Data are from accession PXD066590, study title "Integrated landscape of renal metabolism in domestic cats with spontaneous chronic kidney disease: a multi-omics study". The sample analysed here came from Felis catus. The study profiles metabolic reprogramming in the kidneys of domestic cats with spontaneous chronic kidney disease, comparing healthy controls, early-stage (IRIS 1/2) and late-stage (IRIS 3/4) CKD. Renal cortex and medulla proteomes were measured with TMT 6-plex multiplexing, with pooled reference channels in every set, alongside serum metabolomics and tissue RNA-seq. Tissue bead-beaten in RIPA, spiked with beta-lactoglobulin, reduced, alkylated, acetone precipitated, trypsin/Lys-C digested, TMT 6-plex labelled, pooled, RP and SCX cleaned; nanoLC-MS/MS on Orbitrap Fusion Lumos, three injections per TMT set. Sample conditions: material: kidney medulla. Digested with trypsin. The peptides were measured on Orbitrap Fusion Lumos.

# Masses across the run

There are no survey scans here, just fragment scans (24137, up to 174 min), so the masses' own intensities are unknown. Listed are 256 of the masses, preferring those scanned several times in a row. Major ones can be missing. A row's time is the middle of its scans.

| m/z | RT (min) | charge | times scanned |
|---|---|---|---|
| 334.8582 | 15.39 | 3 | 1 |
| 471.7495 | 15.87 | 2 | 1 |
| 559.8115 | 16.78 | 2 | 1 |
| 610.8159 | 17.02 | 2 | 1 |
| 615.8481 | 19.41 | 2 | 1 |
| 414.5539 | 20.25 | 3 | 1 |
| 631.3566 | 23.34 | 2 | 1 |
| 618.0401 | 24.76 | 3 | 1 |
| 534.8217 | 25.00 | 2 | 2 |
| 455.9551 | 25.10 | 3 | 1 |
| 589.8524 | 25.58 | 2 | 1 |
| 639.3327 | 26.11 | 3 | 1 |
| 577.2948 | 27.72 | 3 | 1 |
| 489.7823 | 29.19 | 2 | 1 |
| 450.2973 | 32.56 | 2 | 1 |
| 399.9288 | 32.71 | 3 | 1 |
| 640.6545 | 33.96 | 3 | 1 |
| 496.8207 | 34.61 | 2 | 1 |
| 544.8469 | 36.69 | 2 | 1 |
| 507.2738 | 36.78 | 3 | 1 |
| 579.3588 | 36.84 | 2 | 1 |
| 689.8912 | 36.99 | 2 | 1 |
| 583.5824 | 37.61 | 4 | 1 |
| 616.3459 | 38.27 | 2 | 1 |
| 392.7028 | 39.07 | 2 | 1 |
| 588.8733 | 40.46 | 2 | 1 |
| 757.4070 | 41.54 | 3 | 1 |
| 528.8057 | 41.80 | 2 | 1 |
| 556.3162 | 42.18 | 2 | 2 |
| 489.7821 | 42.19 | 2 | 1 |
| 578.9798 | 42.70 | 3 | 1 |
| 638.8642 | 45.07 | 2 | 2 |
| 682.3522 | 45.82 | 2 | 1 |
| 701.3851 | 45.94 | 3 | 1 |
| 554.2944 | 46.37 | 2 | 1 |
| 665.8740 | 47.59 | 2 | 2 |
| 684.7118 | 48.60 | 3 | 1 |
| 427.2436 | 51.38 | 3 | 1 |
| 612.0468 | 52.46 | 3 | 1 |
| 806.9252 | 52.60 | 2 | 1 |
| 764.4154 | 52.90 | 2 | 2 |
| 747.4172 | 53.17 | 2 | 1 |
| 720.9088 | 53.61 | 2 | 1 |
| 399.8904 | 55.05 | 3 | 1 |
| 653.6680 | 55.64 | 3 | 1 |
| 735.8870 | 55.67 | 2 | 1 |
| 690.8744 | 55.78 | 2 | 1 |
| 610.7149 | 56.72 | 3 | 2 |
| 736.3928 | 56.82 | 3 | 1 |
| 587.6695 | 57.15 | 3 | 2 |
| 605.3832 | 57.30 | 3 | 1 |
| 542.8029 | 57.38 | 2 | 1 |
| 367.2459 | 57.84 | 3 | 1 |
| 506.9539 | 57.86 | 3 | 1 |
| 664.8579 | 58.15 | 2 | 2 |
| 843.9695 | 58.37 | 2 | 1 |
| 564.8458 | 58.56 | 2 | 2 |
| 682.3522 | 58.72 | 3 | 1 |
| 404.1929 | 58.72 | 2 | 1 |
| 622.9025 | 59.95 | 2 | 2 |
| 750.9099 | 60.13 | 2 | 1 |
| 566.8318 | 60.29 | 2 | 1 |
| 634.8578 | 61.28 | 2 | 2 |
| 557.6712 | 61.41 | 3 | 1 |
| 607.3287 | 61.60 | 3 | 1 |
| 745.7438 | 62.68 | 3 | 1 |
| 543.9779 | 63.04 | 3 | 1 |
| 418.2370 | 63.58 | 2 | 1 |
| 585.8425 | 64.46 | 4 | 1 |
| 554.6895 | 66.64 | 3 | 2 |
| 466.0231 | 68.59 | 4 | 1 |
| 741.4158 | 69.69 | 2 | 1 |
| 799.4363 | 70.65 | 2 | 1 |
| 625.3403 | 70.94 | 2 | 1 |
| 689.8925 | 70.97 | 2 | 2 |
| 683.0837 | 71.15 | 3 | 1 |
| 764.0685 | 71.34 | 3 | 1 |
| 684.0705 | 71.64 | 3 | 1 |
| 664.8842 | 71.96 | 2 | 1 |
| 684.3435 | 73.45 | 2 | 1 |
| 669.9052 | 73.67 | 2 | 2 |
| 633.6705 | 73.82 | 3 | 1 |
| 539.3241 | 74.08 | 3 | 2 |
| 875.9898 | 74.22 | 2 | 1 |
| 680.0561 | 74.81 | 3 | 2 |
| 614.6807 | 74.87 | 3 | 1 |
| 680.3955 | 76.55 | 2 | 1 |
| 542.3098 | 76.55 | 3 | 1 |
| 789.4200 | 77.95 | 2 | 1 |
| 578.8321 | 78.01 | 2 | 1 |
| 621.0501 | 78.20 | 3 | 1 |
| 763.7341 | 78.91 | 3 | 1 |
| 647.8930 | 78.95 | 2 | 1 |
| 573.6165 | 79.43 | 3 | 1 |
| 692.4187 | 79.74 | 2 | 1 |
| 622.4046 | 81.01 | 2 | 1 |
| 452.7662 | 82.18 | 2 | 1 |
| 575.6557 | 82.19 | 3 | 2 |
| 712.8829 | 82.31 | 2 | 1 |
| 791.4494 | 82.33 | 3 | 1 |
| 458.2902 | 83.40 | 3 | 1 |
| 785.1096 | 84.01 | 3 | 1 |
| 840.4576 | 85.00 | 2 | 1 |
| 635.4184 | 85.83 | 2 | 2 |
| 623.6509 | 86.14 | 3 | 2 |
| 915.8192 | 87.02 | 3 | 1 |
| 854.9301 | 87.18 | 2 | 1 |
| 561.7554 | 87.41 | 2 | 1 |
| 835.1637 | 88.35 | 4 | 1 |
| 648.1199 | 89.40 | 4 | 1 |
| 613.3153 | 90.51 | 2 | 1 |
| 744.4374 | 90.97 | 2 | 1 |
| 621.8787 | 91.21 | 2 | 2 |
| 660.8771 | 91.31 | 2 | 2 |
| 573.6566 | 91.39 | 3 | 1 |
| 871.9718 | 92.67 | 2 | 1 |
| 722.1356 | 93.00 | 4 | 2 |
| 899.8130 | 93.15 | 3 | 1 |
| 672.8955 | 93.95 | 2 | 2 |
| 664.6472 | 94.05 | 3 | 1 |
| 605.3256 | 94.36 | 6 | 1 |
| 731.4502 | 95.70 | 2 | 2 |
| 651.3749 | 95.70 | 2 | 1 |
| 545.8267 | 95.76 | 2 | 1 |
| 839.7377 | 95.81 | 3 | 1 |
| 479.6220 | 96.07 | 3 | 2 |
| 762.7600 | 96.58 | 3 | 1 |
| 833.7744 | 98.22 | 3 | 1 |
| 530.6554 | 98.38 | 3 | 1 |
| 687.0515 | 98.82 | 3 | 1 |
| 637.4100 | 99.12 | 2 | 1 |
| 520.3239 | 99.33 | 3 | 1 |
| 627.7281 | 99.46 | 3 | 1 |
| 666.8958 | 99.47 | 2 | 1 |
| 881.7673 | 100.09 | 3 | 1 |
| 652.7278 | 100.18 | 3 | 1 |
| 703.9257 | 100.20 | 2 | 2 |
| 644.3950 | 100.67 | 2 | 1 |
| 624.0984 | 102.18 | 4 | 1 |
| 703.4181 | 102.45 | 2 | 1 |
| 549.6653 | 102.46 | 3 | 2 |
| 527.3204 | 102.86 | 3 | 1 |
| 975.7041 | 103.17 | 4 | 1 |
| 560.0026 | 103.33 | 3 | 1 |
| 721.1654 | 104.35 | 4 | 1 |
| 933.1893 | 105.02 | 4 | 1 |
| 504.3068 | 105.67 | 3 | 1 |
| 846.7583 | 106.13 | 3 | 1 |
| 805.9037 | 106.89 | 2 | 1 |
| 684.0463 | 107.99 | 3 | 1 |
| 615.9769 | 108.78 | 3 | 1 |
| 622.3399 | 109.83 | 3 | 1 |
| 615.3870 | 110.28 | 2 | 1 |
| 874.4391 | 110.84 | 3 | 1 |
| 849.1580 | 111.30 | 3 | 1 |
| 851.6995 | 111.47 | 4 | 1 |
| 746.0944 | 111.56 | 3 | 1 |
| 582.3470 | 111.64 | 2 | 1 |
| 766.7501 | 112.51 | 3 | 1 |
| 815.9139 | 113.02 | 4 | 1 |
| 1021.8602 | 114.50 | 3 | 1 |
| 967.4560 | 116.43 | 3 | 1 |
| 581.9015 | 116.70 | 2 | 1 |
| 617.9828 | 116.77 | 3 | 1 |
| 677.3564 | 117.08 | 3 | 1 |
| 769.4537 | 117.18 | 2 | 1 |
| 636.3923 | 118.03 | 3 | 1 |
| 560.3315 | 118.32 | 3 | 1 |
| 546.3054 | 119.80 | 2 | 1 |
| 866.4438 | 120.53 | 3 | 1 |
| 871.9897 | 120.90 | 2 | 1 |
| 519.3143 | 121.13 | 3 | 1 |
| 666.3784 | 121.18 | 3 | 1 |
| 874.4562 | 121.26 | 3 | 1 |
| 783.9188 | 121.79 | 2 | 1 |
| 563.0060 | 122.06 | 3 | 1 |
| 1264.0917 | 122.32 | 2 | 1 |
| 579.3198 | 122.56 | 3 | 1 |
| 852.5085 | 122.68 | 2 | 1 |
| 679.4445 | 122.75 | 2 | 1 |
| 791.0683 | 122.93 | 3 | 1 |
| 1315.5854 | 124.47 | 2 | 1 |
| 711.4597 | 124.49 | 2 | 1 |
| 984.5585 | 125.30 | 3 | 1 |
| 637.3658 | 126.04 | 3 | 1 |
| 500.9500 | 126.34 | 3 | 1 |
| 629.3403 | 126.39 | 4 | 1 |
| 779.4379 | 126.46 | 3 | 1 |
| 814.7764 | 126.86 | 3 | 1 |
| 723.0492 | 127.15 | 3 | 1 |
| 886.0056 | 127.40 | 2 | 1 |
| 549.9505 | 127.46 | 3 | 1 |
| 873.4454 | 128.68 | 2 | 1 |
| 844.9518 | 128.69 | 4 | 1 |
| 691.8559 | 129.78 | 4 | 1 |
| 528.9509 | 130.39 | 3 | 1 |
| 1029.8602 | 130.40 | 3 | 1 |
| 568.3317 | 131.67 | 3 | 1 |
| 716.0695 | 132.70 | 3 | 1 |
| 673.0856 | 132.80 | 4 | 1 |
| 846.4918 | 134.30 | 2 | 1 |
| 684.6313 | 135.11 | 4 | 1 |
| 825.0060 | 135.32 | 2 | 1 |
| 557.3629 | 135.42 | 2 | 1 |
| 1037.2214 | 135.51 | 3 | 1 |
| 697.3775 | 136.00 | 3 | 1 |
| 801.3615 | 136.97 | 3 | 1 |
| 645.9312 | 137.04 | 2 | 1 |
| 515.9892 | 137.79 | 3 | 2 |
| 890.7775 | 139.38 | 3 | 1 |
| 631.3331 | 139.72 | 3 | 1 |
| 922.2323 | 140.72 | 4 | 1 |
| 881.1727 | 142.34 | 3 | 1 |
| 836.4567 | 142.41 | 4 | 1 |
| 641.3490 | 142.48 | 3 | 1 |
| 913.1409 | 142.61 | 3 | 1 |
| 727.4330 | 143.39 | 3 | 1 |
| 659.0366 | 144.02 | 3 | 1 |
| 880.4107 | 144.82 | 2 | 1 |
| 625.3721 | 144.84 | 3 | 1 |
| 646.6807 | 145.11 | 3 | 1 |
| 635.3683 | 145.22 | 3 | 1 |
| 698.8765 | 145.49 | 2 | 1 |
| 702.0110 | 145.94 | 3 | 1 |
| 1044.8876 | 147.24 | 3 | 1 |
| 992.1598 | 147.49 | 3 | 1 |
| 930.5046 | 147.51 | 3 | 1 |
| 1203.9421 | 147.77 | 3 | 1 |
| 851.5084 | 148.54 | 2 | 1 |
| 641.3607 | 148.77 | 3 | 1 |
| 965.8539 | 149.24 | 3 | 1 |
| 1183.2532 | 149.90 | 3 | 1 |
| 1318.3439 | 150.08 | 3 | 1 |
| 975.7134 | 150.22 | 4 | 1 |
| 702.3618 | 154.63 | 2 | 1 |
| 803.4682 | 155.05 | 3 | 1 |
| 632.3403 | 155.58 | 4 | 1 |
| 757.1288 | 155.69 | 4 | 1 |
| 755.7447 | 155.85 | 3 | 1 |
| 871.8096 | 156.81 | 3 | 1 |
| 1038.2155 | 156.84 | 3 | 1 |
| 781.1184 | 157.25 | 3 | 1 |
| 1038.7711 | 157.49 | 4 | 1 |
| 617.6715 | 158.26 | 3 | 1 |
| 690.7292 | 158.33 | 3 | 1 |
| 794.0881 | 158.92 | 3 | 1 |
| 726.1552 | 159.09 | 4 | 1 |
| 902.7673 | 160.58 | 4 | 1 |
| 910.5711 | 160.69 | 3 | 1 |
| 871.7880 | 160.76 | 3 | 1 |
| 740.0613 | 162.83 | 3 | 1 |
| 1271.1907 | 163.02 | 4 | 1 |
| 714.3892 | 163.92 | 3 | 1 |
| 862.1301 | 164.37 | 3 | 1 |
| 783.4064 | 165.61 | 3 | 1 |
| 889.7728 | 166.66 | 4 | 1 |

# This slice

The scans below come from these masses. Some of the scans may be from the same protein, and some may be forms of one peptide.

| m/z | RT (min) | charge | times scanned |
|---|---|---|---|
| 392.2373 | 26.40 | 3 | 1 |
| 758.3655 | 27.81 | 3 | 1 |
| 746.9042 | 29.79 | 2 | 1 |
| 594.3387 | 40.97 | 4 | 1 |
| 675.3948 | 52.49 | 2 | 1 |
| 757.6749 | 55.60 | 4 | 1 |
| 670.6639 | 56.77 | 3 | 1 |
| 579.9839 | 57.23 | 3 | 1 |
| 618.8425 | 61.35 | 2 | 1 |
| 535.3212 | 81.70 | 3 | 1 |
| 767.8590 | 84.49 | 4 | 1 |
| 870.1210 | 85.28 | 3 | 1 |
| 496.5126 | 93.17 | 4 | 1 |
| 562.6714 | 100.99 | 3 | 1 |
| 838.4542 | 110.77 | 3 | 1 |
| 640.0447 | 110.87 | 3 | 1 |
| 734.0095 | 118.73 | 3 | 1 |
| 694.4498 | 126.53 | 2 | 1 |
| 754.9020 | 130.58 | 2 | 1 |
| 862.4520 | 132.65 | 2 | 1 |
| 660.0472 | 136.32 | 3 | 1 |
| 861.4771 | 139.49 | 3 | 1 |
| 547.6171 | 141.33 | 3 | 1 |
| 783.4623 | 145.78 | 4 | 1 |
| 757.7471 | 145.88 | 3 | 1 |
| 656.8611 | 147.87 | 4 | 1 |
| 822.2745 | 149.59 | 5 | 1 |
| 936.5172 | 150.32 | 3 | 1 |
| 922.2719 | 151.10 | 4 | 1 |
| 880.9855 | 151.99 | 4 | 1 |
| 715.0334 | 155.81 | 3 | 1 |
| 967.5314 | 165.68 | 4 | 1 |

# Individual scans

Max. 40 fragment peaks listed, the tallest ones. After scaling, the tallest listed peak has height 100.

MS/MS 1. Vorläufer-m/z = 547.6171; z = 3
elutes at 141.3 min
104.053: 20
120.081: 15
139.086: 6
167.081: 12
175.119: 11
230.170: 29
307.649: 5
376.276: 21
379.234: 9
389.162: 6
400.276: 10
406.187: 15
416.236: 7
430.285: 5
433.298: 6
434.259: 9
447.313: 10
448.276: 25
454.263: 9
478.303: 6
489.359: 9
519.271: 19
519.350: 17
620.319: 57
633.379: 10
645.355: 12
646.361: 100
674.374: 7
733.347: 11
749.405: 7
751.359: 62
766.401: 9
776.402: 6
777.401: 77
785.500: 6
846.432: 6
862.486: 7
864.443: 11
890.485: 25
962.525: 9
Candidate: [TMT6plex]-TVTDMLMTIC[Carbamidomethyl]AR, probability 99%
Source protein: Talin 1 (TLN1, A0ABI7X3T2)
Explained peaks: 175.119 -> y1, 406.187 -> y3, 519.271 -> y4, 620.319 -> y5, 751.359 -> y6, 864.443 -> y7, 430.285 -> b2, 646.361 -> b4, 777.401 -> b5, 890.485 -> b6, 389.162 -> y3-NH3, 733.347 -> y6-H2O, 846.432 -> y7-H2O, 749.405 -> a5, 862.486 -> a6, 104.053 -> imm. M, 230.170 -> whole tag

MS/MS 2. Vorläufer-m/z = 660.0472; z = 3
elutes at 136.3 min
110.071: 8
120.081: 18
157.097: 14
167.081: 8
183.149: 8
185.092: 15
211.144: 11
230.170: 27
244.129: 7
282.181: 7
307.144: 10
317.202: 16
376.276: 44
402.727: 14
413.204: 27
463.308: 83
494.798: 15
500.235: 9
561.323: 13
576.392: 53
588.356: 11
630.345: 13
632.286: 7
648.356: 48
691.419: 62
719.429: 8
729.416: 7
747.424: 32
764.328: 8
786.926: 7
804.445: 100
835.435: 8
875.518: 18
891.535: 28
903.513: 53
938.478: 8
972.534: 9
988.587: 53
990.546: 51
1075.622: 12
Candidate: [TMT6plex]-SPFSVGVSPSLDLSK[TMT6plex], probability 99%
Source protein: Calponin-homology (CH) domain-containing protein (FLNA, A0ABI7VSR4)
Explained peaks: 376.276 -> y1, 463.308 -> y2, 576.392 -> y3, 691.419 -> y4, 891.535 -> y6, 988.587 -> y7, 494.798 -> y7 2+, 1075.622 -> y8, 317.202 -> b1, 561.323 -> b3, 648.356 -> b4, 747.424 -> b5, 804.445 -> b6, 903.513 -> b7, 990.546 -> b8, 630.345 -> b4-H2O, 729.416 -> b5-H2O, 972.534 -> b8-H2O, 719.429 -> a5, 875.518 -> a7, 157.097 -> int. VG, 167.081 -> int. SP-H2O, 185.092 -> int. SP, 244.129 -> int. SVG, 413.204 -> int. PSLD, 120.081 -> imm. F, 230.170 -> whole tag

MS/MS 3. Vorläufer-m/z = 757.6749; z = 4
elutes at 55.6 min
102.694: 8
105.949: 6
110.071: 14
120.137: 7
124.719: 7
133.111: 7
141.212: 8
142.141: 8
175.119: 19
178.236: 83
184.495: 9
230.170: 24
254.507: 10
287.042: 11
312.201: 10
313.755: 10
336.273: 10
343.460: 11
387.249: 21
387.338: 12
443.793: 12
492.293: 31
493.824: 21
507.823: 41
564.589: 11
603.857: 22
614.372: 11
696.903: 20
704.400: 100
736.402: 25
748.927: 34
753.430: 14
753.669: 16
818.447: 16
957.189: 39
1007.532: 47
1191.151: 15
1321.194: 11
Candidate: [TMT6plex]-GK[TMT6plex]ELQPGSHVQSDK[TMT6plex]EIDAFVR, probability 90%
Source protein: Choline dehydrogenase (CHDH, A0ABI7ZAN6)
Explained peaks: 175.119 -> y1, 492.293 -> y4, 603.857 -> y8 2+, 818.447 -> y12 2+, 1007.532 -> y16 2+, 387.249 -> b3 2+, 443.793 -> b4 2+, 507.823 -> b5 2+, 696.903 -> b9 2+, 110.071 -> imm. H, 230.170 -> whole tag

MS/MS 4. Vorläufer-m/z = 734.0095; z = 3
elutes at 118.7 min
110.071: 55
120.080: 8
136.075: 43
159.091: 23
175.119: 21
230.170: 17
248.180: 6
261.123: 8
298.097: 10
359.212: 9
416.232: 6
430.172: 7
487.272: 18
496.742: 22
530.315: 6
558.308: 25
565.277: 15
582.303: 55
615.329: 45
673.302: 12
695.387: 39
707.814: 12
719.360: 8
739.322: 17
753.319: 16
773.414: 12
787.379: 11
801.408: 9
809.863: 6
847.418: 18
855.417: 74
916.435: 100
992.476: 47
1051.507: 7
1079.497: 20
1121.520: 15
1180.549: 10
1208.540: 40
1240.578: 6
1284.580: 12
Candidate: [TMT6plex]-EGAAGWDYEHC[Carbamidomethyl]LPYFR, probability 99%
Source protein: Choline dehydrogenase (CHDH, A0ABI7ZAN6)
Explained peaks: 175.119 -> y1, 582.303 -> y4, 695.387 -> y5, 855.417 -> y6, 992.476 -> y7, 496.742 -> y7 2+, 1121.520 -> y8, 1284.580 -> y9, 359.212 -> b1, 416.232 -> b2, 487.272 -> b3, 558.308 -> b4, 615.329 -> b5, 801.408 -> b6, 916.435 -> b7, 1079.497 -> b8, 1208.540 -> b9, 673.302 -> b10 2+, 753.319 -> b11 2+, 809.863 -> b12 2+, 565.277 -> y4-NH3, 530.315 -> a4, 773.414 -> a6, 1051.507 -> a8, 1180.549 -> a9, 261.123 -> int. PY, 298.097 -> int. HC[Carbamidomethyl], 430.172 -> int. YEH, 110.071 -> imm. H, 120.080 -> imm. F, 136.075 -> imm. Y, 159.091 -> imm. W, 230.170 -> whole tag

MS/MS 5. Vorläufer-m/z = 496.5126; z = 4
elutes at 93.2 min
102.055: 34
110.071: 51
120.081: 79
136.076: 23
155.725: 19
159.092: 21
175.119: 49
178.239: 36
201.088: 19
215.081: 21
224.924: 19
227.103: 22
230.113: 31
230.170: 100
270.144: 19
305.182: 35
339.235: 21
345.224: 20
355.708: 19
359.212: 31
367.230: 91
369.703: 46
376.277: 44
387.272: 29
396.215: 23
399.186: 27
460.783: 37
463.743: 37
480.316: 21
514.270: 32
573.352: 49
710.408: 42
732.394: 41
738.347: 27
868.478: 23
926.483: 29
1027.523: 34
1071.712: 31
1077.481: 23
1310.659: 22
Candidate: [TMT6plex]-HLEEAFTSEHWLVR, probability 99%
Source protein: dolichyl-diphosphooligosaccharide--protein glycotransferase (STT3B, A0ABI7WYH8)
Explained peaks: 175.119 -> y1, 387.272 -> y3, 573.352 -> y4, 710.408 -> y5, 355.708 -> y5 2+, 926.483 -> y7, 463.743 -> y7 2+, 1027.523 -> y8, 514.270 -> y8 2+, 367.230 -> b1, 480.316 -> b2, 305.182 -> b3 2+, 369.703 -> b4 2+, 396.215 -> b5-H2O 2+, 339.235 -> a1, 201.088 -> int. EA, 102.055 -> imm. E, 110.071 -> imm. H, 120.081 -> imm. F, 159.092 -> imm. W, 230.170 -> whole tag

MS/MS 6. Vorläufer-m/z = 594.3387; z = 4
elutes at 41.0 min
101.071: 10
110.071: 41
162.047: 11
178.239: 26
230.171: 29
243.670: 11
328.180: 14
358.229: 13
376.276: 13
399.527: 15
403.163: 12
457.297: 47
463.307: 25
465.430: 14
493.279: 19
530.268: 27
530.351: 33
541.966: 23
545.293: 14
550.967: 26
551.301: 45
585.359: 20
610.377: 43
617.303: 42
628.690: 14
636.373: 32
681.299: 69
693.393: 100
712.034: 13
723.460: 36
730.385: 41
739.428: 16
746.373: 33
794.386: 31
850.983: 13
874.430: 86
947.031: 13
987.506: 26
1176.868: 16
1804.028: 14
Candidate: [TMT6plex]-K[TMT6plex]QQGLEENHELFSK[TMT6plex], probability 90%
Source protein: a variant or close relative of Class II aldolase/adducin N-terminal domain-containing protein (ADD3, A0ABI7W459)
Explained peaks: 376.276 -> y1, 463.307 -> y2, 610.377 -> y3, 723.460 -> y4, 636.373 -> b7 2+, 693.393 -> b8 2+, 551.301 -> b10 3+, 101.071 -> imm. Q, 110.071 -> imm. H, 230.171 -> whole tag

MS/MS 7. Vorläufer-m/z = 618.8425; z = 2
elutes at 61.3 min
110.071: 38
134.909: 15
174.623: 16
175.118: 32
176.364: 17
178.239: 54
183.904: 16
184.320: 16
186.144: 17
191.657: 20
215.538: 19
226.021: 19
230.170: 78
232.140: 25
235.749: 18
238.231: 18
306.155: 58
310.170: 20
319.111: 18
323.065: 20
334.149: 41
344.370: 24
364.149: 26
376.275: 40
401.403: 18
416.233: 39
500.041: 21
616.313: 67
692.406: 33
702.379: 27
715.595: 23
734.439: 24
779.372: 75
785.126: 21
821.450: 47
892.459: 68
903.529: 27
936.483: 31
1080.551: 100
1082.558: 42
Candidate: [TMT6plex]-ADEAYLIGR, probability 99%
Source protein: pyruvate carboxylase (PC, A0ABI8ASF2)
Explained peaks: 175.118 -> y1, 232.140 -> y2, 692.406 -> y6, 821.450 -> y7, 936.483 -> y8, 416.233 -> b2, 616.313 -> b4, 779.372 -> b5, 892.459 -> b6, 364.149 -> int. EAY, 230.170 -> whole tag

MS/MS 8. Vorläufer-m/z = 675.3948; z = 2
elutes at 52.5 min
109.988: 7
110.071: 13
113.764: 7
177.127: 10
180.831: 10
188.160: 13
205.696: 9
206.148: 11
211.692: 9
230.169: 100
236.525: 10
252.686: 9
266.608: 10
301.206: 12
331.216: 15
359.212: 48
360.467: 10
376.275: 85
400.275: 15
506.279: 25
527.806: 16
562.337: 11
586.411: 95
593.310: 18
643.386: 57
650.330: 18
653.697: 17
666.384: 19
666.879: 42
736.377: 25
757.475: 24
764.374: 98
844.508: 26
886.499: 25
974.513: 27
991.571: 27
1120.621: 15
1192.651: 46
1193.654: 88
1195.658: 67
Candidate: [TMT6plex]-EFSGNPIK[TMT6plex], probability 99%
Source protein: FUS RNA binding protein (FUS, A0ABI7YYH2)
Explained peaks: 376.275 -> y1, 586.411 -> y3, 757.475 -> y5, 844.508 -> y6, 991.571 -> y7, 359.212 -> b1, 506.279 -> b2, 593.310 -> b3, 650.330 -> b4, 764.374 -> b5, 974.513 -> b7, 331.216 -> a1, 736.377 -> a5, 666.384 -> precursor-H2O 2+, 666.879 -> precursor-NH3 2+, 230.169 -> whole tag

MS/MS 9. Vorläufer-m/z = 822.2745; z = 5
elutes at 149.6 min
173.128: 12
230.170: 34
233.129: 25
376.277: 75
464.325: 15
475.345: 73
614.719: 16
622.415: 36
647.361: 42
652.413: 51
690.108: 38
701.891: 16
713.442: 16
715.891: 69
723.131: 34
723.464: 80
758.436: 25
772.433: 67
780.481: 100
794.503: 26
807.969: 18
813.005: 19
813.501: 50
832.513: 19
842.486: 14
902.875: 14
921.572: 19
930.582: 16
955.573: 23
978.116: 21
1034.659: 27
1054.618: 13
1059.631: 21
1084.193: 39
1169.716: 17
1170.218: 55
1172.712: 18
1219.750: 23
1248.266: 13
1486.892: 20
Candidate: [TMT6plex]-K[TMT6plex]NIILEEGK[TMT6plex]EILVGDVGQTVDDPYATFVK[TMT6plex], probability 99%
Source protein: ADF-H domain-containing protein (MANF, A0ABI7ZQ15)
Explained peaks: 376.277 -> y1, 475.345 -> y2, 622.415 -> y3, 723.464 -> y4, 794.503 -> y5, 1054.618 -> y7, 464.325 -> b4 2+, 921.572 -> b10 2+, 614.719 -> b10 3+, 978.116 -> b11 2+, 652.413 -> b11 3+, 1034.659 -> b12 2+, 690.108 -> b12 3+, 1084.193 -> b13 2+, 723.131 -> b13 3+, 1170.218 -> b15 2+, 780.481 -> b15 3+, 1219.750 -> b16 2+, 813.501 -> b16 3+, 1248.266 -> b17 2+, 832.513 -> b17 3+, 230.170 -> whole tag

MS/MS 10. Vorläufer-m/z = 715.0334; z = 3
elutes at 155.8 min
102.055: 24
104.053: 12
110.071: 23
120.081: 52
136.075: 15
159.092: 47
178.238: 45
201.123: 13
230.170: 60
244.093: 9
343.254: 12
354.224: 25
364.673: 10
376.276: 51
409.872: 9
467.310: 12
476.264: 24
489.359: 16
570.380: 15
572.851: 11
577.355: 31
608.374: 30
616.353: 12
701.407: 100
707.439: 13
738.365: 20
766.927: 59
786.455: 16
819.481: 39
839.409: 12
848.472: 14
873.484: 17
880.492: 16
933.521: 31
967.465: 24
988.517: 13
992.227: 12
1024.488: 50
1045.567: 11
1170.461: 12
Candidate: [TMT6plex]-LFSIENWGGATFDVAMR, probability 99%
Source protein: pyruvate carboxylase (PC, A0ABI8ASF2)
Explained peaks: 476.264 -> y4, 738.365 -> y6, 839.409 -> y7, 967.465 -> y9, 1024.488 -> y10, 343.254 -> b1, 577.355 -> b3, 819.481 -> b5, 933.521 -> b6, 102.055 -> imm. E, 104.053 -> imm. M, 120.081 -> imm. F, 159.092 -> imm. W, 230.170 -> whole tag

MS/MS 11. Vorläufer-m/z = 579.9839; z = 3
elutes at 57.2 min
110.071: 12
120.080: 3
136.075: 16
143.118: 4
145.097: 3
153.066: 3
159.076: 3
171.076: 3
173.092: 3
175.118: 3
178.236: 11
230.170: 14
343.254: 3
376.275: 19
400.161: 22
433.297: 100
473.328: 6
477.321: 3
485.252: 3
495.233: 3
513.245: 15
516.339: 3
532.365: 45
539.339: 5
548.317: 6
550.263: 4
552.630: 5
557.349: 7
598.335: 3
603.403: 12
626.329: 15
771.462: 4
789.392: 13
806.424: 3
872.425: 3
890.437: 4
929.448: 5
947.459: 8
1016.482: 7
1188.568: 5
Candidate: FDHILYTGSTAVGK[TMT6plex], probability 99%
Source protein: Aldehyde dehydrogenase (ALDH3A2, A0ABI7XY13)
Explained peaks: 376.275 -> y1, 433.297 -> y2, 532.365 -> y3, 603.403 -> y4, 400.161 -> b3, 513.245 -> b4, 626.329 -> b5, 789.392 -> b6, 890.437 -> b7, 947.459 -> b8, 495.233 -> b4-H2O, 872.425 -> b7-H2O, 929.448 -> b8-H2O, 1016.482 -> b9-H2O, 1188.568 -> b11-H2O, 485.252 -> a4, 598.335 -> a5, 145.097 -> int. TA-CO, 159.076 -> int. TG, 173.092 -> int. TA, 110.071 -> imm. H, 120.080 -> imm. F, 136.075 -> imm. Y, 230.170 -> whole tag

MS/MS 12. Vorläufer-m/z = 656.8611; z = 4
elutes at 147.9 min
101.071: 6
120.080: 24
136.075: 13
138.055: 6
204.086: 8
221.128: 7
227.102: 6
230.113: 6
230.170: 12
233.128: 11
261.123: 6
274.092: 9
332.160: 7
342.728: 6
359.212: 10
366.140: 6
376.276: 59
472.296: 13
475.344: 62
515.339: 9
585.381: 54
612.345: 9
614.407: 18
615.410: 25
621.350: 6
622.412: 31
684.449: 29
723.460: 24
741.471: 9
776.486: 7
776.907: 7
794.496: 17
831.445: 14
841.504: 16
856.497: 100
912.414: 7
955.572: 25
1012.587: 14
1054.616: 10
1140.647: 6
Relative to scan 9, the neutral mass is about 1482.92 Da lighter. Recurring here: that scan's y1, y2, y3, y4, y5 and y7.
Candidate: [TMT6plex]-EILVGDVGQTVDDPYATFVK[TMT6plex], probability 99%
Source protein: ADF-H domain-containing protein (MANF, A0ABI7ZQ15)
Explained peaks: 376.276 -> y1, 475.344 -> y2, 622.412 -> y3, 723.460 -> y4, 794.496 -> y5, 1054.616 -> y7, 359.212 -> b1, 472.296 -> b2, 585.381 -> b3, 684.449 -> b4, 741.471 -> b5, 856.497 -> b6, 955.572 -> b7, 1012.587 -> b8, 1140.647 -> b9, 776.486 -> y5-H2O, 230.113 -> int. QT, 233.128 -> int. PY-CO, 261.123 -> int. PY, 332.160 -> int. PYA, 101.071 -> imm. Q, 120.080 -> imm. F, 136.075 -> imm. Y, 230.170 -> whole tag

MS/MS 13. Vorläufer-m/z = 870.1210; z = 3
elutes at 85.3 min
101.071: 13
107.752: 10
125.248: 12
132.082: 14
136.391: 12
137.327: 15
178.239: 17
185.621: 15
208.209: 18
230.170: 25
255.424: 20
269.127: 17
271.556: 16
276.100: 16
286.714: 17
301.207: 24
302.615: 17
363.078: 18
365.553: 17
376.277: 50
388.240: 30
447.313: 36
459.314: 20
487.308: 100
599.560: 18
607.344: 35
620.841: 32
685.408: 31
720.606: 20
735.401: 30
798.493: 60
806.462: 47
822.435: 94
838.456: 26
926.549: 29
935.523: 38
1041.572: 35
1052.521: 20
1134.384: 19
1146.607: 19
Candidate: [TMT6plex]-ASVPTIQDQASAM[Oxidation]QLSQC[Carbamidomethyl]AK[TMT6plex], probability 99%
Source protein: Talin 1 (TLN1, A0ABI7X3T2)
Explained peaks: 376.277 -> y1, 447.313 -> y2, 607.344 -> y3, 735.401 -> y4, 822.435 -> y5, 935.523 -> y6, 301.207 -> b1, 388.240 -> b2, 487.308 -> b3, 685.408 -> b5, 798.493 -> b6, 926.549 -> b7, 1041.572 -> b8, 1146.607 -> y8-CH4SO, 1052.521 -> y17-H2O 2+, 459.314 -> a3, 276.100 -> int. M[Oxidation]Q, 101.071 -> imm. Q, 230.170 -> whole tag

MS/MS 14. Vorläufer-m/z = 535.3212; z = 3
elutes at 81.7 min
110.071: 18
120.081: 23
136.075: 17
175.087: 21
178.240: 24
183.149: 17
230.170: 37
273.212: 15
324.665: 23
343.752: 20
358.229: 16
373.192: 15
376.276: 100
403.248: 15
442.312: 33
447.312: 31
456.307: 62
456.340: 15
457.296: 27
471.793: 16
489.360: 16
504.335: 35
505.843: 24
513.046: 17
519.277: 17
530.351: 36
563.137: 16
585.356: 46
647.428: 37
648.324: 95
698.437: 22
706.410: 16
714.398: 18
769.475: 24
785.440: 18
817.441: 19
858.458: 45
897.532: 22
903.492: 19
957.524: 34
Candidate: [TMT6plex]-AAM[Oxidation]EPIVISAK[TMT6plex], probability 99%
Source protein: Talin 1 (TLN1, A0ABI7X3T2)
Explained peaks: 376.276 -> y1, 447.312 -> y2, 647.428 -> y4, 519.277 -> b3, 648.324 -> b4, 858.458 -> b6, 957.524 -> b7, 273.212 -> a1, 230.170 -> whole tag

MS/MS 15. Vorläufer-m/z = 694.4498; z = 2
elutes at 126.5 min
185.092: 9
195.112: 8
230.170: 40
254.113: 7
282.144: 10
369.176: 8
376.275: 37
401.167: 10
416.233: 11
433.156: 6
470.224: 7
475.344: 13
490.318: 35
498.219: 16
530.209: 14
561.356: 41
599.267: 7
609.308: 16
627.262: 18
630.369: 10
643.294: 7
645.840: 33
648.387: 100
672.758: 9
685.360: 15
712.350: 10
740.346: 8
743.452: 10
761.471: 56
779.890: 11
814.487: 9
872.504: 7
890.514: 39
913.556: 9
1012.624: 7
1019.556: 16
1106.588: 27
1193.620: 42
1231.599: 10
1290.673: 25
Candidate: [TMT6plex]-ADTLLAVVK[TMT6plex], probability 90%
Source protein: Scaffold attachment factor B (SAFB, A0ABI7ZQH9)
Explained peaks: 376.275 -> y1, 475.344 -> y2, 416.233 -> b2, 630.369 -> b4, 743.452 -> b5, 814.487 -> b6, 913.556 -> b7, 1012.624 -> b8, 230.170 -> whole tag

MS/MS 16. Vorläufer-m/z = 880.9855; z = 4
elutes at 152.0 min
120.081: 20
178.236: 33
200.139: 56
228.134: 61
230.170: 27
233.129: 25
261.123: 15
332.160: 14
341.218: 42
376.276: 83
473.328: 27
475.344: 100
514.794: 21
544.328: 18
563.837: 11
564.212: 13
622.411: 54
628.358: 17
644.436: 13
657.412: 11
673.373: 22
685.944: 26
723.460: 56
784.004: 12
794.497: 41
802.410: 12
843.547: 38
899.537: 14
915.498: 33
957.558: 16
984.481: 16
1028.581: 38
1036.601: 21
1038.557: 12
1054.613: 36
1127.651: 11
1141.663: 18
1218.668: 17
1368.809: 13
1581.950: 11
Compared with scan 9, this peptide measures about 586.42 Da lighter. The peaks in common include that scan's y1, y2, y3, y4, y5 and y7. Moved by the same mass, divided by the ion's charge: that scan's b10 2+ to 628.358 (b9 2+ here).
Candidate: NIILEEGK[TMT6plex]EILVGDVGQTVDDPYATFVK[TMT6plex], probability 90%
Source protein: ADF-H domain-containing protein (MANF, A0ABI7ZQ15)
Explained peaks: 376.276 -> y1, 475.344 -> y2, 622.411 -> y3, 723.460 -> y4, 794.497 -> y5, 957.558 -> y6, 1054.613 -> y7, 228.134 -> b2, 341.218 -> b3, 563.837 -> b8 2+, 628.358 -> b9 2+, 1036.601 -> y7-H2O, 200.139 -> a2, 233.129 -> int. PY-CO, 261.123 -> int. PY, 332.160 -> int. PYA, 544.328 -> int. EGK[TMT6plex], 657.412 -> int. GK[TMT6plex]EI, 673.373 -> int. EEGK[TMT6plex], 120.081 -> imm. F, 230.170 -> whole tag

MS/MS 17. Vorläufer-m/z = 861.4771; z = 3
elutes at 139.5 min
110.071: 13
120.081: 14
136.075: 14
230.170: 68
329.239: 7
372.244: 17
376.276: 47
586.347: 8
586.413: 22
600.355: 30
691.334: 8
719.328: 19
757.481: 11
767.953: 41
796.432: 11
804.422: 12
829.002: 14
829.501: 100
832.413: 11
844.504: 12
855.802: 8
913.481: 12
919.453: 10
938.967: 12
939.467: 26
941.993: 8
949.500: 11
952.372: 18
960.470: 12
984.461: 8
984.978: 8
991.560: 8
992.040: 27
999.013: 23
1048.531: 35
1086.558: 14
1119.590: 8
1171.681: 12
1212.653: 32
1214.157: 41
Compared with scan 8, the neutral mass is about 1232.63 Da heavier. Recurring here: scan 8's y1, y3, y5 and y6.
Candidate: [TMT6plex]-AAIDWFDGK[TMT6plex]EFSGNPIK[TMT6plex], probability 99%
Source protein: FUS RNA binding protein (FUS, A0ABI7YYH2)
Explained peaks: 376.276 -> y1, 586.413 -> y3, 757.481 -> y5, 844.504 -> y6, 767.953 -> y10 2+, 992.040 -> y13 2+, 372.244 -> b2, 600.355 -> b4, 1048.531 -> b7, 796.432 -> b10 2+, 913.481 -> b12 2+, 941.993 -> b13 2+, 999.013 -> b14 2+, 855.802 -> precursor-NH3 3+, 120.081 -> imm. F, 230.170 -> whole tag

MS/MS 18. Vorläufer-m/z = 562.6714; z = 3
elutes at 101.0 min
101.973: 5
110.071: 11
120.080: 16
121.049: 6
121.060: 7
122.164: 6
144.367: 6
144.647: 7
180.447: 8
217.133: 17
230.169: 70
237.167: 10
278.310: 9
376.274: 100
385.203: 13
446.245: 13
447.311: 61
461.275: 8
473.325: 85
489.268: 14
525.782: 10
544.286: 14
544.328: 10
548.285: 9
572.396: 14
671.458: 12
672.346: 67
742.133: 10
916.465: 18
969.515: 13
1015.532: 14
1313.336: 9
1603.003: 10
Candidate: [TMT6plex]-ENAQPFVVVPK[TMT6plex], probability 99%
Source protein: Niban 1/2/3 domain-containing protein (NIBAN1, A0ABI7WMA9)
Explained peaks: 376.274 -> y1, 473.325 -> y2, 237.167 -> y2 2+, 572.396 -> y3, 671.458 -> y4, 544.286 -> b3, 672.346 -> b4, 916.465 -> b6, 1015.532 -> b7, 120.080 -> imm. F, 230.169 -> whole tag

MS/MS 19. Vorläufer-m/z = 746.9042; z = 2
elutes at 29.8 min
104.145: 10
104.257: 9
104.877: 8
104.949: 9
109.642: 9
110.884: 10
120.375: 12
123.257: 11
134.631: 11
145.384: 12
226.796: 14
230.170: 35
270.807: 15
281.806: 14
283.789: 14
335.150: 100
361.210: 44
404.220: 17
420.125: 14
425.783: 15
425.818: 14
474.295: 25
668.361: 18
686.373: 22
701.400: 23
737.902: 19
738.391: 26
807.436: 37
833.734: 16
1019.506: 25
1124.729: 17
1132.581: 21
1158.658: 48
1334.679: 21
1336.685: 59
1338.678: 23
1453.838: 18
Candidate: [TMT6plex]-MLPDK[TMT6plex]DC[Carbamidomethyl]R, probability 98%
Source protein: ADF-H domain-containing protein (MANF, A0ABI7ZQ15)
Explained peaks: 335.150 -> y2, 807.436 -> y4, 404.220 -> y4 2+, 1019.506 -> y6, 361.210 -> b1, 474.295 -> b2, 686.373 -> b4, 1158.658 -> b6, 668.361 -> b4-H2O, 737.902 -> precursor-H2O 2+, 738.391 -> precursor-NH3 2+, 230.170 -> whole tag

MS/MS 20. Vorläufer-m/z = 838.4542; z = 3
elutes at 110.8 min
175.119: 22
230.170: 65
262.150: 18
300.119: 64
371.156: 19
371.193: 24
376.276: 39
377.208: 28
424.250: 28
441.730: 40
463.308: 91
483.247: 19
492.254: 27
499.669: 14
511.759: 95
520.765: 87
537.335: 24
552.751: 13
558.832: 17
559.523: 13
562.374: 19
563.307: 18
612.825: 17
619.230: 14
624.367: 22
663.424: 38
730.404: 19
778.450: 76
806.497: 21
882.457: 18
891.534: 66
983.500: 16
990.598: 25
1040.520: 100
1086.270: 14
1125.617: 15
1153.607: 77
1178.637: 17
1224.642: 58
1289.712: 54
Candidate: [TMT6plex]-GHLSEETGIAPSDVLDTVSK[TMT6plex], probability 99%
Source protein: HBS1-like protein (HBS1L, A0ABI7X7N3)
Explained peaks: 376.276 -> y1, 463.308 -> y2, 562.374 -> y3, 663.424 -> y4, 778.450 -> y5, 891.534 -> y6, 990.598 -> y7, 1289.712 -> y10, 424.250 -> b2, 537.335 -> b3, 624.367 -> b4, 377.208 -> b5 2+, 882.457 -> b6, 441.730 -> b6 2+, 983.500 -> b7, 492.254 -> b7 2+, 1040.520 -> b8, 520.765 -> b8 2+, 1153.607 -> b9, 1224.642 -> b10, 612.825 -> b10 2+, 483.247 -> b7-H2O 2+, 511.759 -> b8-H2O 2+, 1125.617 -> a9, 300.119 -> int. PSD, 371.156 -> int. APSD, 230.170 -> whole tag

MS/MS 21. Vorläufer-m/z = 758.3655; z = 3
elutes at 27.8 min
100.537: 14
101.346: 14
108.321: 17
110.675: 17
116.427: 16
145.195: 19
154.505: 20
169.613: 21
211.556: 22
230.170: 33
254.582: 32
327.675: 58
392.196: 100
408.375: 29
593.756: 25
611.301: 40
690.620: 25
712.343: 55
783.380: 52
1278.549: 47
Candidate: [TMT6plex]-SHEAEIVEGENHTYC[Carbamidomethyl]IR, probability 90%
Source protein: Calponin-homology (CH) domain-containing protein (FLNA, A0ABI7VSR4)
Explained peaks: 611.301 -> y4, 712.343 -> y5, 1278.549 -> y10, 327.675 -> b4 2+, 783.380 -> b5, 392.196 -> b5 2+, 230.170 -> whole tag

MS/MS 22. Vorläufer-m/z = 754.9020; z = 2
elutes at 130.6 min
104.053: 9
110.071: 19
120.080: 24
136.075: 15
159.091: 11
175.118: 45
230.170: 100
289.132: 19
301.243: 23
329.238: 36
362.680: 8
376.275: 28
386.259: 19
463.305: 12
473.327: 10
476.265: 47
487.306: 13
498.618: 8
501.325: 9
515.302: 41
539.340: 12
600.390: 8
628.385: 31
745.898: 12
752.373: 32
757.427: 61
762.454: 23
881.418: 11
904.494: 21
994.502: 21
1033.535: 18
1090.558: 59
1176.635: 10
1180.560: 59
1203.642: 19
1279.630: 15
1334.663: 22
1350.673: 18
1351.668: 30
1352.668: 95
Candidate: [TMT6plex]-VGEIEFEGLMR, probability 99%
Source protein: Class II aldolase/adducin N-terminal domain-containing protein (ADD3, A0ABI7W459)
Explained peaks: 175.118 -> y1, 476.265 -> y4, 752.373 -> y6, 881.418 -> y7, 994.502 -> y8, 1180.560 -> y10, 329.238 -> b1, 386.259 -> b2, 515.302 -> b3, 628.385 -> b4, 757.427 -> b5, 904.494 -> b6, 1033.535 -> b7, 1090.558 -> b8, 1203.642 -> b9, 289.132 -> y2-NH3, 301.243 -> a1, 487.306 -> a3, 600.390 -> a4, 745.898 -> precursor-H2O 2+, 104.053 -> imm. M, 120.080 -> imm. F, 230.170 -> whole tag

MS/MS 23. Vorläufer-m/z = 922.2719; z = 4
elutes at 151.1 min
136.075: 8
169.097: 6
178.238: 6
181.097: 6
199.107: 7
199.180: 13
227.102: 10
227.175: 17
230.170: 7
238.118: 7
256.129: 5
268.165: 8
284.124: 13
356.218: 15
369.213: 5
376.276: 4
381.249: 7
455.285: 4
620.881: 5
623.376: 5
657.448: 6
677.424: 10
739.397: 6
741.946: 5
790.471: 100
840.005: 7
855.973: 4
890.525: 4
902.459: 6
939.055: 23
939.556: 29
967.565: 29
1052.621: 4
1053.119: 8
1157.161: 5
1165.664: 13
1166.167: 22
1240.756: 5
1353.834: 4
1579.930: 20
Candidate: LLEVPAVLTEQYPEGLGPTVPELGAEGLRPLAK[TMT6plex], probability 99%
Source protein: Isochorismatase domain containing 2 (A0ABI7ZZQ1)
Explained peaks: 376.276 -> y1, 657.448 -> y4, 1240.756 -> y10, 620.881 -> y10 2+, 1353.834 -> y11, 677.424 -> y11 2+, 741.946 -> y12 2+, 1579.930 -> y13, 790.471 -> y13 2+, 840.005 -> y14 2+, 890.525 -> y15 2+, 939.055 -> y16 2+, 967.565 -> y17 2+, 1052.621 -> y19 2+, 1165.664 -> y21 2+, 227.175 -> b2, 356.218 -> b3, 455.285 -> b4, 623.376 -> b6, 1157.161 -> y21-NH3 2+, 199.180 -> a2, 169.097 -> int. PA, 181.097 -> int. PT-H2O, 199.107 -> int. PT, 227.102 -> int. PE, 238.118 -> int. GPT-H2O, 256.129 -> int. GPT, 268.165 -> int. VPA, 284.124 -> int. PEG, 369.213 -> int. LGPT, 381.249 -> int. PAVL, 136.075 -> imm. Y, 230.170 -> whole tag, 939.556 -> y16 2+ isotope, 1053.119 -> y19 2+ isotope, 1166.167 -> y21 2+ isotope

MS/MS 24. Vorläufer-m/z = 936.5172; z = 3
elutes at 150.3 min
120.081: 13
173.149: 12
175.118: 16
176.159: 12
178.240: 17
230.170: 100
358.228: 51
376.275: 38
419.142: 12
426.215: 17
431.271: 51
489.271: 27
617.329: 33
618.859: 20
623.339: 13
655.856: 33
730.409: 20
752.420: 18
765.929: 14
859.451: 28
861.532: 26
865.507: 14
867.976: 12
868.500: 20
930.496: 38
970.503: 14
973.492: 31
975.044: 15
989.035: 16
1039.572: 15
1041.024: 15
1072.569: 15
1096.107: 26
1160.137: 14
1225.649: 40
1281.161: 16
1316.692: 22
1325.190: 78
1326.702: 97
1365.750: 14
Candidate: [TMT6plex]-QMQLENVSVALEFLDRESIK[TMT6plex], probability 99%
Source protein: Calponin-homology (CH) domain-containing protein (FLNA, A0ABI7VSR4)
Explained peaks: 376.275 -> y1, 861.532 -> y5, 431.271 -> y5 2+, 618.859 -> y8 2+, 1365.750 -> y9, 868.500 -> y13 2+, 975.044 -> y15 2+, 1039.572 -> y16 2+, 1096.107 -> y17 2+, 1160.137 -> y18 2+, 1225.649 -> y19 2+, 358.228 -> b1, 489.271 -> b2, 617.329 -> b3, 730.409 -> b4, 859.451 -> b5, 973.492 -> b6, 1072.569 -> b7, 120.081 -> imm. F, 230.170 -> whole tag

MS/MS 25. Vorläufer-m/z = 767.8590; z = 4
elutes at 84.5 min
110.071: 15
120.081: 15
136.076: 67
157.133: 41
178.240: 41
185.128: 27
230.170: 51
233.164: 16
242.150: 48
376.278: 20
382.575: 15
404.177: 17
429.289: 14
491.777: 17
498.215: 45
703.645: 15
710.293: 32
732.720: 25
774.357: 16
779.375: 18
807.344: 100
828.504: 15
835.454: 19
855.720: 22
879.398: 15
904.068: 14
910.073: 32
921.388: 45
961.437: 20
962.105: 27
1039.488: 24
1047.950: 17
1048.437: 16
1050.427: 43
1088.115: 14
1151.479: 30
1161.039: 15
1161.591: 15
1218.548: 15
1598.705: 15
Candidate: unidentified

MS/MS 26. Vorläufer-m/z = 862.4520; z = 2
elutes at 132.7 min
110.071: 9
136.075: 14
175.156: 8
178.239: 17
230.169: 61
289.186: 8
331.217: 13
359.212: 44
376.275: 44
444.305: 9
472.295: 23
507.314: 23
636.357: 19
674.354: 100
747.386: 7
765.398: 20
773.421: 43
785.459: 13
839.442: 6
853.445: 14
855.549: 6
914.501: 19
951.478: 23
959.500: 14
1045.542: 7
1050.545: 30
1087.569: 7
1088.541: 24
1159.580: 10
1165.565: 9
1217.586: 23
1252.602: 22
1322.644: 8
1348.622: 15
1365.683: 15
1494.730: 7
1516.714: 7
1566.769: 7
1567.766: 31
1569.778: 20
Candidate: [TMT6plex]-ELDSFPP[Oxidation]GEMK[TMT6plex], probability 90%; or [TMT6plex]-ELDSFP[Oxidation]PGEMK[TMT6plex], probability 5%
The fragments leave the site open.
Source protein: Uncharacterized protein (A0ABI7WXD2)
Explained peaks for the first candidate: 376.275 -> y1, 507.314 -> y2, 636.357 -> y3, 1050.545 -> y7, 1252.602 -> y9, 1365.683 -> y10, 359.212 -> b1, 472.295 -> b2, 674.354 -> b4, 1088.541 -> b8, 1217.586 -> b9, 1348.622 -> b10, 331.217 -> a1, 444.305 -> a2, 853.445 -> precursor-H2O 2+, 230.169 -> whole tag

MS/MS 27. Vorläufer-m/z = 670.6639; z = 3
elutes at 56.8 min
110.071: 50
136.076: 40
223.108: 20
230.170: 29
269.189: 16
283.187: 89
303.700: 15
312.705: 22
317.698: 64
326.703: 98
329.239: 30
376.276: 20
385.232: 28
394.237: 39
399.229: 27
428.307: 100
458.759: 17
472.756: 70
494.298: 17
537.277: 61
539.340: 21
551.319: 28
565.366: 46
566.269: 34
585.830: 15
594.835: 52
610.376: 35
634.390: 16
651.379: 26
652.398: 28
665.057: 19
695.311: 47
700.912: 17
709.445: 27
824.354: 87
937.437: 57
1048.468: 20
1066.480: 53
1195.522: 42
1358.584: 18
Candidate: [TMT6plex]-VVHSYEELEENYNR, probability 99%
Source protein: pyruvate carboxylase (PC, A0ABI8ASF2)
Explained peaks: 566.269 -> y4, 695.311 -> y5, 824.354 -> y6, 937.437 -> y7, 1066.480 -> y8, 1195.522 -> y9, 1358.584 -> y10, 329.239 -> b1, 428.307 -> b2, 565.366 -> b3, 283.187 -> b3 2+, 652.398 -> b4, 326.703 -> b4 2+, 472.756 -> b6 2+, 537.277 -> b7 2+, 1048.468 -> y8-H2O, 634.390 -> b4-H2O, 317.698 -> b4-H2O 2+, 399.229 -> b5-H2O 2+, 110.071 -> imm. H, 136.076 -> imm. Y, 230.170 -> whole tag

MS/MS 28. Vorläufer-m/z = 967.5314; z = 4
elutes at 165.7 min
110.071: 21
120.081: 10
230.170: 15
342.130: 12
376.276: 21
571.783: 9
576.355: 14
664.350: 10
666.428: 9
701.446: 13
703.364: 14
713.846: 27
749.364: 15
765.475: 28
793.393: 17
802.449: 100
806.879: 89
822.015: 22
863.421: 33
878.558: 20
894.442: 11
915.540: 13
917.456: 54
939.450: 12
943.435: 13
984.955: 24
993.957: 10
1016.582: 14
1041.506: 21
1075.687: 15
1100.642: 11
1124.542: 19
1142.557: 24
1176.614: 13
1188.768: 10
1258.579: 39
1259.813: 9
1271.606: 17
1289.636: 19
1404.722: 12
Candidate: [TMT6plex]-GTEWVDPEDPTVIAENELLGAAAAIEAAAK[TMT6plex]K[TMT6plex], probability 90%
Source protein: Talin 1 (TLN1, A0ABI7X3T2)
Explained peaks: 376.276 -> y1, 1075.687 -> y6, 1188.768 -> y7, 1259.813 -> y8, 701.446 -> y10 2+, 765.475 -> y12 2+, 822.015 -> y13 2+, 878.558 -> y14 2+, 703.364 -> b4, 917.456 -> b6, 1258.579 -> b9, 342.130 -> int. DPE, 230.170 -> whole tag
Apparently also in the isolation window: [TMT6plex]-EFSAETFTFHADLC[Carbamidomethyl]TLPEAEK[TMT6plex], 3+, precursor 967.82. Ions: 576.355 -> y3, 664.350 -> b4, 793.393 -> b5, 802.449 -> y5, 894.442 -> b6, 915.540 -> y6, 1016.582 -> y7, 1041.506 -> b7, 1142.557 -> b8, 1176.614 -> y8, 1404.722 -> y10

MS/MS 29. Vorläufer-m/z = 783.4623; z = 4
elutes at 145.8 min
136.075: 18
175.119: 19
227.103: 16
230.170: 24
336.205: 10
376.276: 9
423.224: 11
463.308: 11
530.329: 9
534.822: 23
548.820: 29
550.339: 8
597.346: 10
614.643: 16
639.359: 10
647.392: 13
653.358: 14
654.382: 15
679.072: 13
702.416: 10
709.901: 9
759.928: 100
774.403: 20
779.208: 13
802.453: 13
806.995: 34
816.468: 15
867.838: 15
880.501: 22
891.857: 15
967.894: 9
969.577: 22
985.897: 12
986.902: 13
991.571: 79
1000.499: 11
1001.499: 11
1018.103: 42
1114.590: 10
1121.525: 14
Candidate: [TMT6plex]-VEGRPGASLPPLDLQLLEK[TMT6plex]ELIER, probability 90%
Source protein: pyruvate carboxylase (PC, A0ABI8ASF2)
Explained peaks: 175.119 -> y1, 530.329 -> y4, 806.995 -> y11 2+, 969.577 -> y14 2+, 1018.103 -> y15 2+, 679.072 -> y15 3+, 891.857 -> y22 3+, 336.205 -> b4 2+, 548.820 -> b9 2+, 597.346 -> b10 2+, 702.416 -> b12 2+, 759.928 -> b13 2+, 816.468 -> b14 2+, 880.501 -> b15 2+, 867.838 -> b20 3+, 654.382 -> b4-NH3, 779.208 -> precursor-NH3 4+, 423.224 -> int. PPLD, 230.170 -> whole tag

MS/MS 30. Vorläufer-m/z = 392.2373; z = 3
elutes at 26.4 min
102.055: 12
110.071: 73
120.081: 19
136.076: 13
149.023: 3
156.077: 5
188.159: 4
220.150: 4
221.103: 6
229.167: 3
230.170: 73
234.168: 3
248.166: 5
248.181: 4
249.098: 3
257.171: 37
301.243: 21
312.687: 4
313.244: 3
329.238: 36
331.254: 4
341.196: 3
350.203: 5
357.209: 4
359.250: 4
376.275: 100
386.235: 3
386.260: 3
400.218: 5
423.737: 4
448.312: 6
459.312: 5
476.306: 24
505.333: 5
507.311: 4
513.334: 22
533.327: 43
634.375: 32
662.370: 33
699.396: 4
Candidate: unknown

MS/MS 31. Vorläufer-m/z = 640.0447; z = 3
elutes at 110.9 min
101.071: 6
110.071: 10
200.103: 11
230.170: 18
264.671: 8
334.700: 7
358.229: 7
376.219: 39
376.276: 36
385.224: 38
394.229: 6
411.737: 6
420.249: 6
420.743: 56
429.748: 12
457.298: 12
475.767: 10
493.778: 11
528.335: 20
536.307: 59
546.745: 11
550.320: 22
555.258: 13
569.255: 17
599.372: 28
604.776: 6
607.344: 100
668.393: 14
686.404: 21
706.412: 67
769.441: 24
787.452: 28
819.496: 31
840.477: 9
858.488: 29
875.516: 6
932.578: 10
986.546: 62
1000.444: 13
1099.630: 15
Candidate: [TMT6plex]-QVAASTAQLLVAC[Carbamidomethyl]K[TMT6plex], probability 99%
Source protein: Talin 1 (TLN1, A0ABI7X3T2)
Explained peaks: 376.276 -> y1, 536.307 -> y2, 607.344 -> y3, 706.412 -> y4, 819.496 -> y5, 932.578 -> y6, 358.229 -> b1, 457.298 -> b2, 528.335 -> b3, 599.372 -> b4, 686.404 -> b5, 787.452 -> b6, 858.488 -> b7, 986.546 -> b8, 1099.630 -> b9, 668.393 -> b5-H2O, 769.441 -> b6-H2O, 840.477 -> b7-H2O, 200.103 -> int. AQ, 101.071 -> imm. Q, 230.170 -> whole tag

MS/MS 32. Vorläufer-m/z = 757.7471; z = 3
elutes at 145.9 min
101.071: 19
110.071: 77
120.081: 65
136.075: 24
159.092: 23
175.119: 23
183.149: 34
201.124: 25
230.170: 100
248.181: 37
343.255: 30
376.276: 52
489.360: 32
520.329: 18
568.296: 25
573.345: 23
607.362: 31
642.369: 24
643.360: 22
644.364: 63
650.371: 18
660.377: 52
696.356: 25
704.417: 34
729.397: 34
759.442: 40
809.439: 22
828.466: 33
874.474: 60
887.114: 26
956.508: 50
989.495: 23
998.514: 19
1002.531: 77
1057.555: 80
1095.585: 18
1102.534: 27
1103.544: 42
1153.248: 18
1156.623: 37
Candidate: [TMT6plex]-ETLSVDQLVTFLQHQQR, probability 99%
Source protein: Phosphoinositide phospholipase C (PLCD1, A0ABI7WPV0)
Explained peaks: 175.119 -> y1, 568.296 -> y4, 696.356 -> y5, 809.439 -> y6, 956.508 -> y7, 1057.555 -> y8, 1156.623 -> y9, 573.345 -> b3, 660.377 -> b4, 759.442 -> b5, 874.474 -> b6, 1002.531 -> b7, 642.369 -> b4-H2O, 201.124 -> int. LS, 101.071 -> imm. Q, 110.071 -> imm. H, 120.081 -> imm. F, 230.170 -> whole tag

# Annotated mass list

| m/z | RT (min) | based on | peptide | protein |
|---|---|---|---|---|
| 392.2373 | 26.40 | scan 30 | unknown | - |
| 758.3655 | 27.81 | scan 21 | [TMT6plex]-SHEAEIVEGENHTYC[Carbamidomethyl]IR | FLNA |
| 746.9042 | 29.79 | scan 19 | [TMT6plex]-MLPDK[TMT6plex]DC[Carbamidomethyl]R | MANF |
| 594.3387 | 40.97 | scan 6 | [TMT6plex]-K[TMT6plex]QQGLEENHELFSK[TMT6plex] | a variant or close relative of ADD3 |
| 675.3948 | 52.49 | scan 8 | [TMT6plex]-EFSGNPIK[TMT6plex] | FUS |
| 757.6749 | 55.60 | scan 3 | [TMT6plex]-GK[TMT6plex]ELQPGSHVQSDK[TMT6plex]EIDAFVR | CHDH |
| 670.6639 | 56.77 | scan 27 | [TMT6plex]-VVHSYEELEENYNR | pyruvate carboxylase (A0ABI8ASF2) |
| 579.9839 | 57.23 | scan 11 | FDHILYTGSTAVGK[TMT6plex] | ALDH3A2 |
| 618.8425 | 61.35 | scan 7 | [TMT6plex]-ADEAYLIGR | pyruvate carboxylase (A0ABI8ASF2) |
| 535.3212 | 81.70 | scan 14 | [TMT6plex]-AAM[Oxidation]EPIVISAK[TMT6plex] | TLN1 |
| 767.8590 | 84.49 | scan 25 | unknown | - |
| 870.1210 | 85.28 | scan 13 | [TMT6plex]-ASVPTIQDQASAM[Oxidation]QLSQC[Carbamidomethyl]AK[TMT6plex] | TLN1 |
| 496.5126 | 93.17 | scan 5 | [TMT6plex]-HLEEAFTSEHWLVR | STT3B |
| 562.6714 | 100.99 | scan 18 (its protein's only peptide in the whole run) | [TMT6plex]-ENAQPFVVVPK[TMT6plex] | NIBAN1 (rests on one peptide) |
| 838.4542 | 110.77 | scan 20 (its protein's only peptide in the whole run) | [TMT6plex]-GHLSEETGIAPSDVLDTVSK[TMT6plex] | HBS1L (rests on one peptide) |
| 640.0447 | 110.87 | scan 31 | [TMT6plex]-QVAASTAQLLVAC[Carbamidomethyl]K[TMT6plex] | TLN1 |
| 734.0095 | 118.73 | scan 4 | [TMT6plex]-EGAAGWDYEHC[Carbamidomethyl]LPYFR | CHDH |
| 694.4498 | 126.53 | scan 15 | [TMT6plex]-ADTLLAVVK[TMT6plex] | SAFB |
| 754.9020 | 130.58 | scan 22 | [TMT6plex]-VGEIEFEGLMR | ADD3 |
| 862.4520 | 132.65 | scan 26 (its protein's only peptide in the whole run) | [TMT6plex]-ELDSFPP[Oxidation]GEMK[TMT6plex] (site uncertain) | Uncharacterized protein (A0ABI7WXD2) (rests on one peptide) |
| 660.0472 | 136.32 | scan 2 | [TMT6plex]-SPFSVGVSPSLDLSK[TMT6plex] | FLNA |
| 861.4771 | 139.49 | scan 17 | [TMT6plex]-AAIDWFDGK[TMT6plex]EFSGNPIK[TMT6plex] | FUS |
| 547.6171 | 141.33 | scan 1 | [TMT6plex]-TVTDMLMTIC[Carbamidomethyl]AR | TLN1 |
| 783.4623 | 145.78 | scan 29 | [TMT6plex]-VEGRPGASLPPLDLQLLEK[TMT6plex]ELIER | pyruvate carboxylase (A0ABI8ASF2) |
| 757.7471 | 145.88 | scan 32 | [TMT6plex]-ETLSVDQLVTFLQHQQR | PLCD1 |
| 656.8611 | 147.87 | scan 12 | [TMT6plex]-EILVGDVGQTVDDPYATFVK[TMT6plex] | MANF |
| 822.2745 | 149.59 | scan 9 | [TMT6plex]-K[TMT6plex]NIILEEGK[TMT6plex]EILVGDVGQTVDDPYATFVK[TMT6plex] | MANF |
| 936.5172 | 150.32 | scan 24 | [TMT6plex]-QMQLENVSVALEFLDRESIK[TMT6plex] | FLNA |
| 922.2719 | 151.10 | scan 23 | LLEVPAVLTEQYPEGLGPTVPELGAEGLRPLAK[TMT6plex] | Isochorismatase domain containing 2 (A0ABI7ZZQ1) |
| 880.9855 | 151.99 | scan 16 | NIILEEGK[TMT6plex]EILVGDVGQTVDDPYATFVK[TMT6plex] | MANF |
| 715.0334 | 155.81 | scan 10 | [TMT6plex]-LFSIENWGGATFDVAMR | pyruvate carboxylase (A0ABI8ASF2) |
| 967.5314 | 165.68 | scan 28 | [TMT6plex]-GTEWVDPEDPTVIAENELLGAAAAIEAAAK[TMT6plex]K[TMT6plex] | TLN1 |

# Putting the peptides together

- Scans 1, 13, 14, 28 and 31: 5 peptides of Talin 1 (TLN1, A0ABI7X3T2). These scans cover residues 107-118, 1006-1025, 1594-1604, 2292-2322 and 2430-2443 of its 2541 residues.
- Scans 2, 21 and 24: 3 peptides of Calponin-homology (CH) domain-containing protein (FLNA, A0ABI7VSR4). These scans cover residues 101-120, 959-973 and 2185-2201 of its 2647 residues.
- Scans 3 and 4: 2 peptides of Choline dehydrogenase (CHDH, A0ABI7ZAN6). These scans cover residues 183-198 and 513-533 of its 624 residues.
- Scans 6 and 22: 2 peptides of Class II aldolase/adducin N-terminal domain-containing protein (ADD3, A0ABI7W459) or of its close relatives.
- Scans 7, 10, 27 and 29: 4 peptides of pyruvate carboxylase (PC, A0ABI8ASF2). These scans cover residues 145-153, 271-284, 666-682 and 1039-1062 of its 1243 residues.
- Scans 8 and 17: 2 peptides of FUS RNA binding protein (FUS, A0ABI7YYH2). These scans cover residues 339-355 of its 516 residues.
- Scans 9, 12, 16 and 19: 4 peptides of ADF-H domain-containing protein (MANF, A0ABI7ZQ15). These scans cover residues 89-125 of its 210 residues.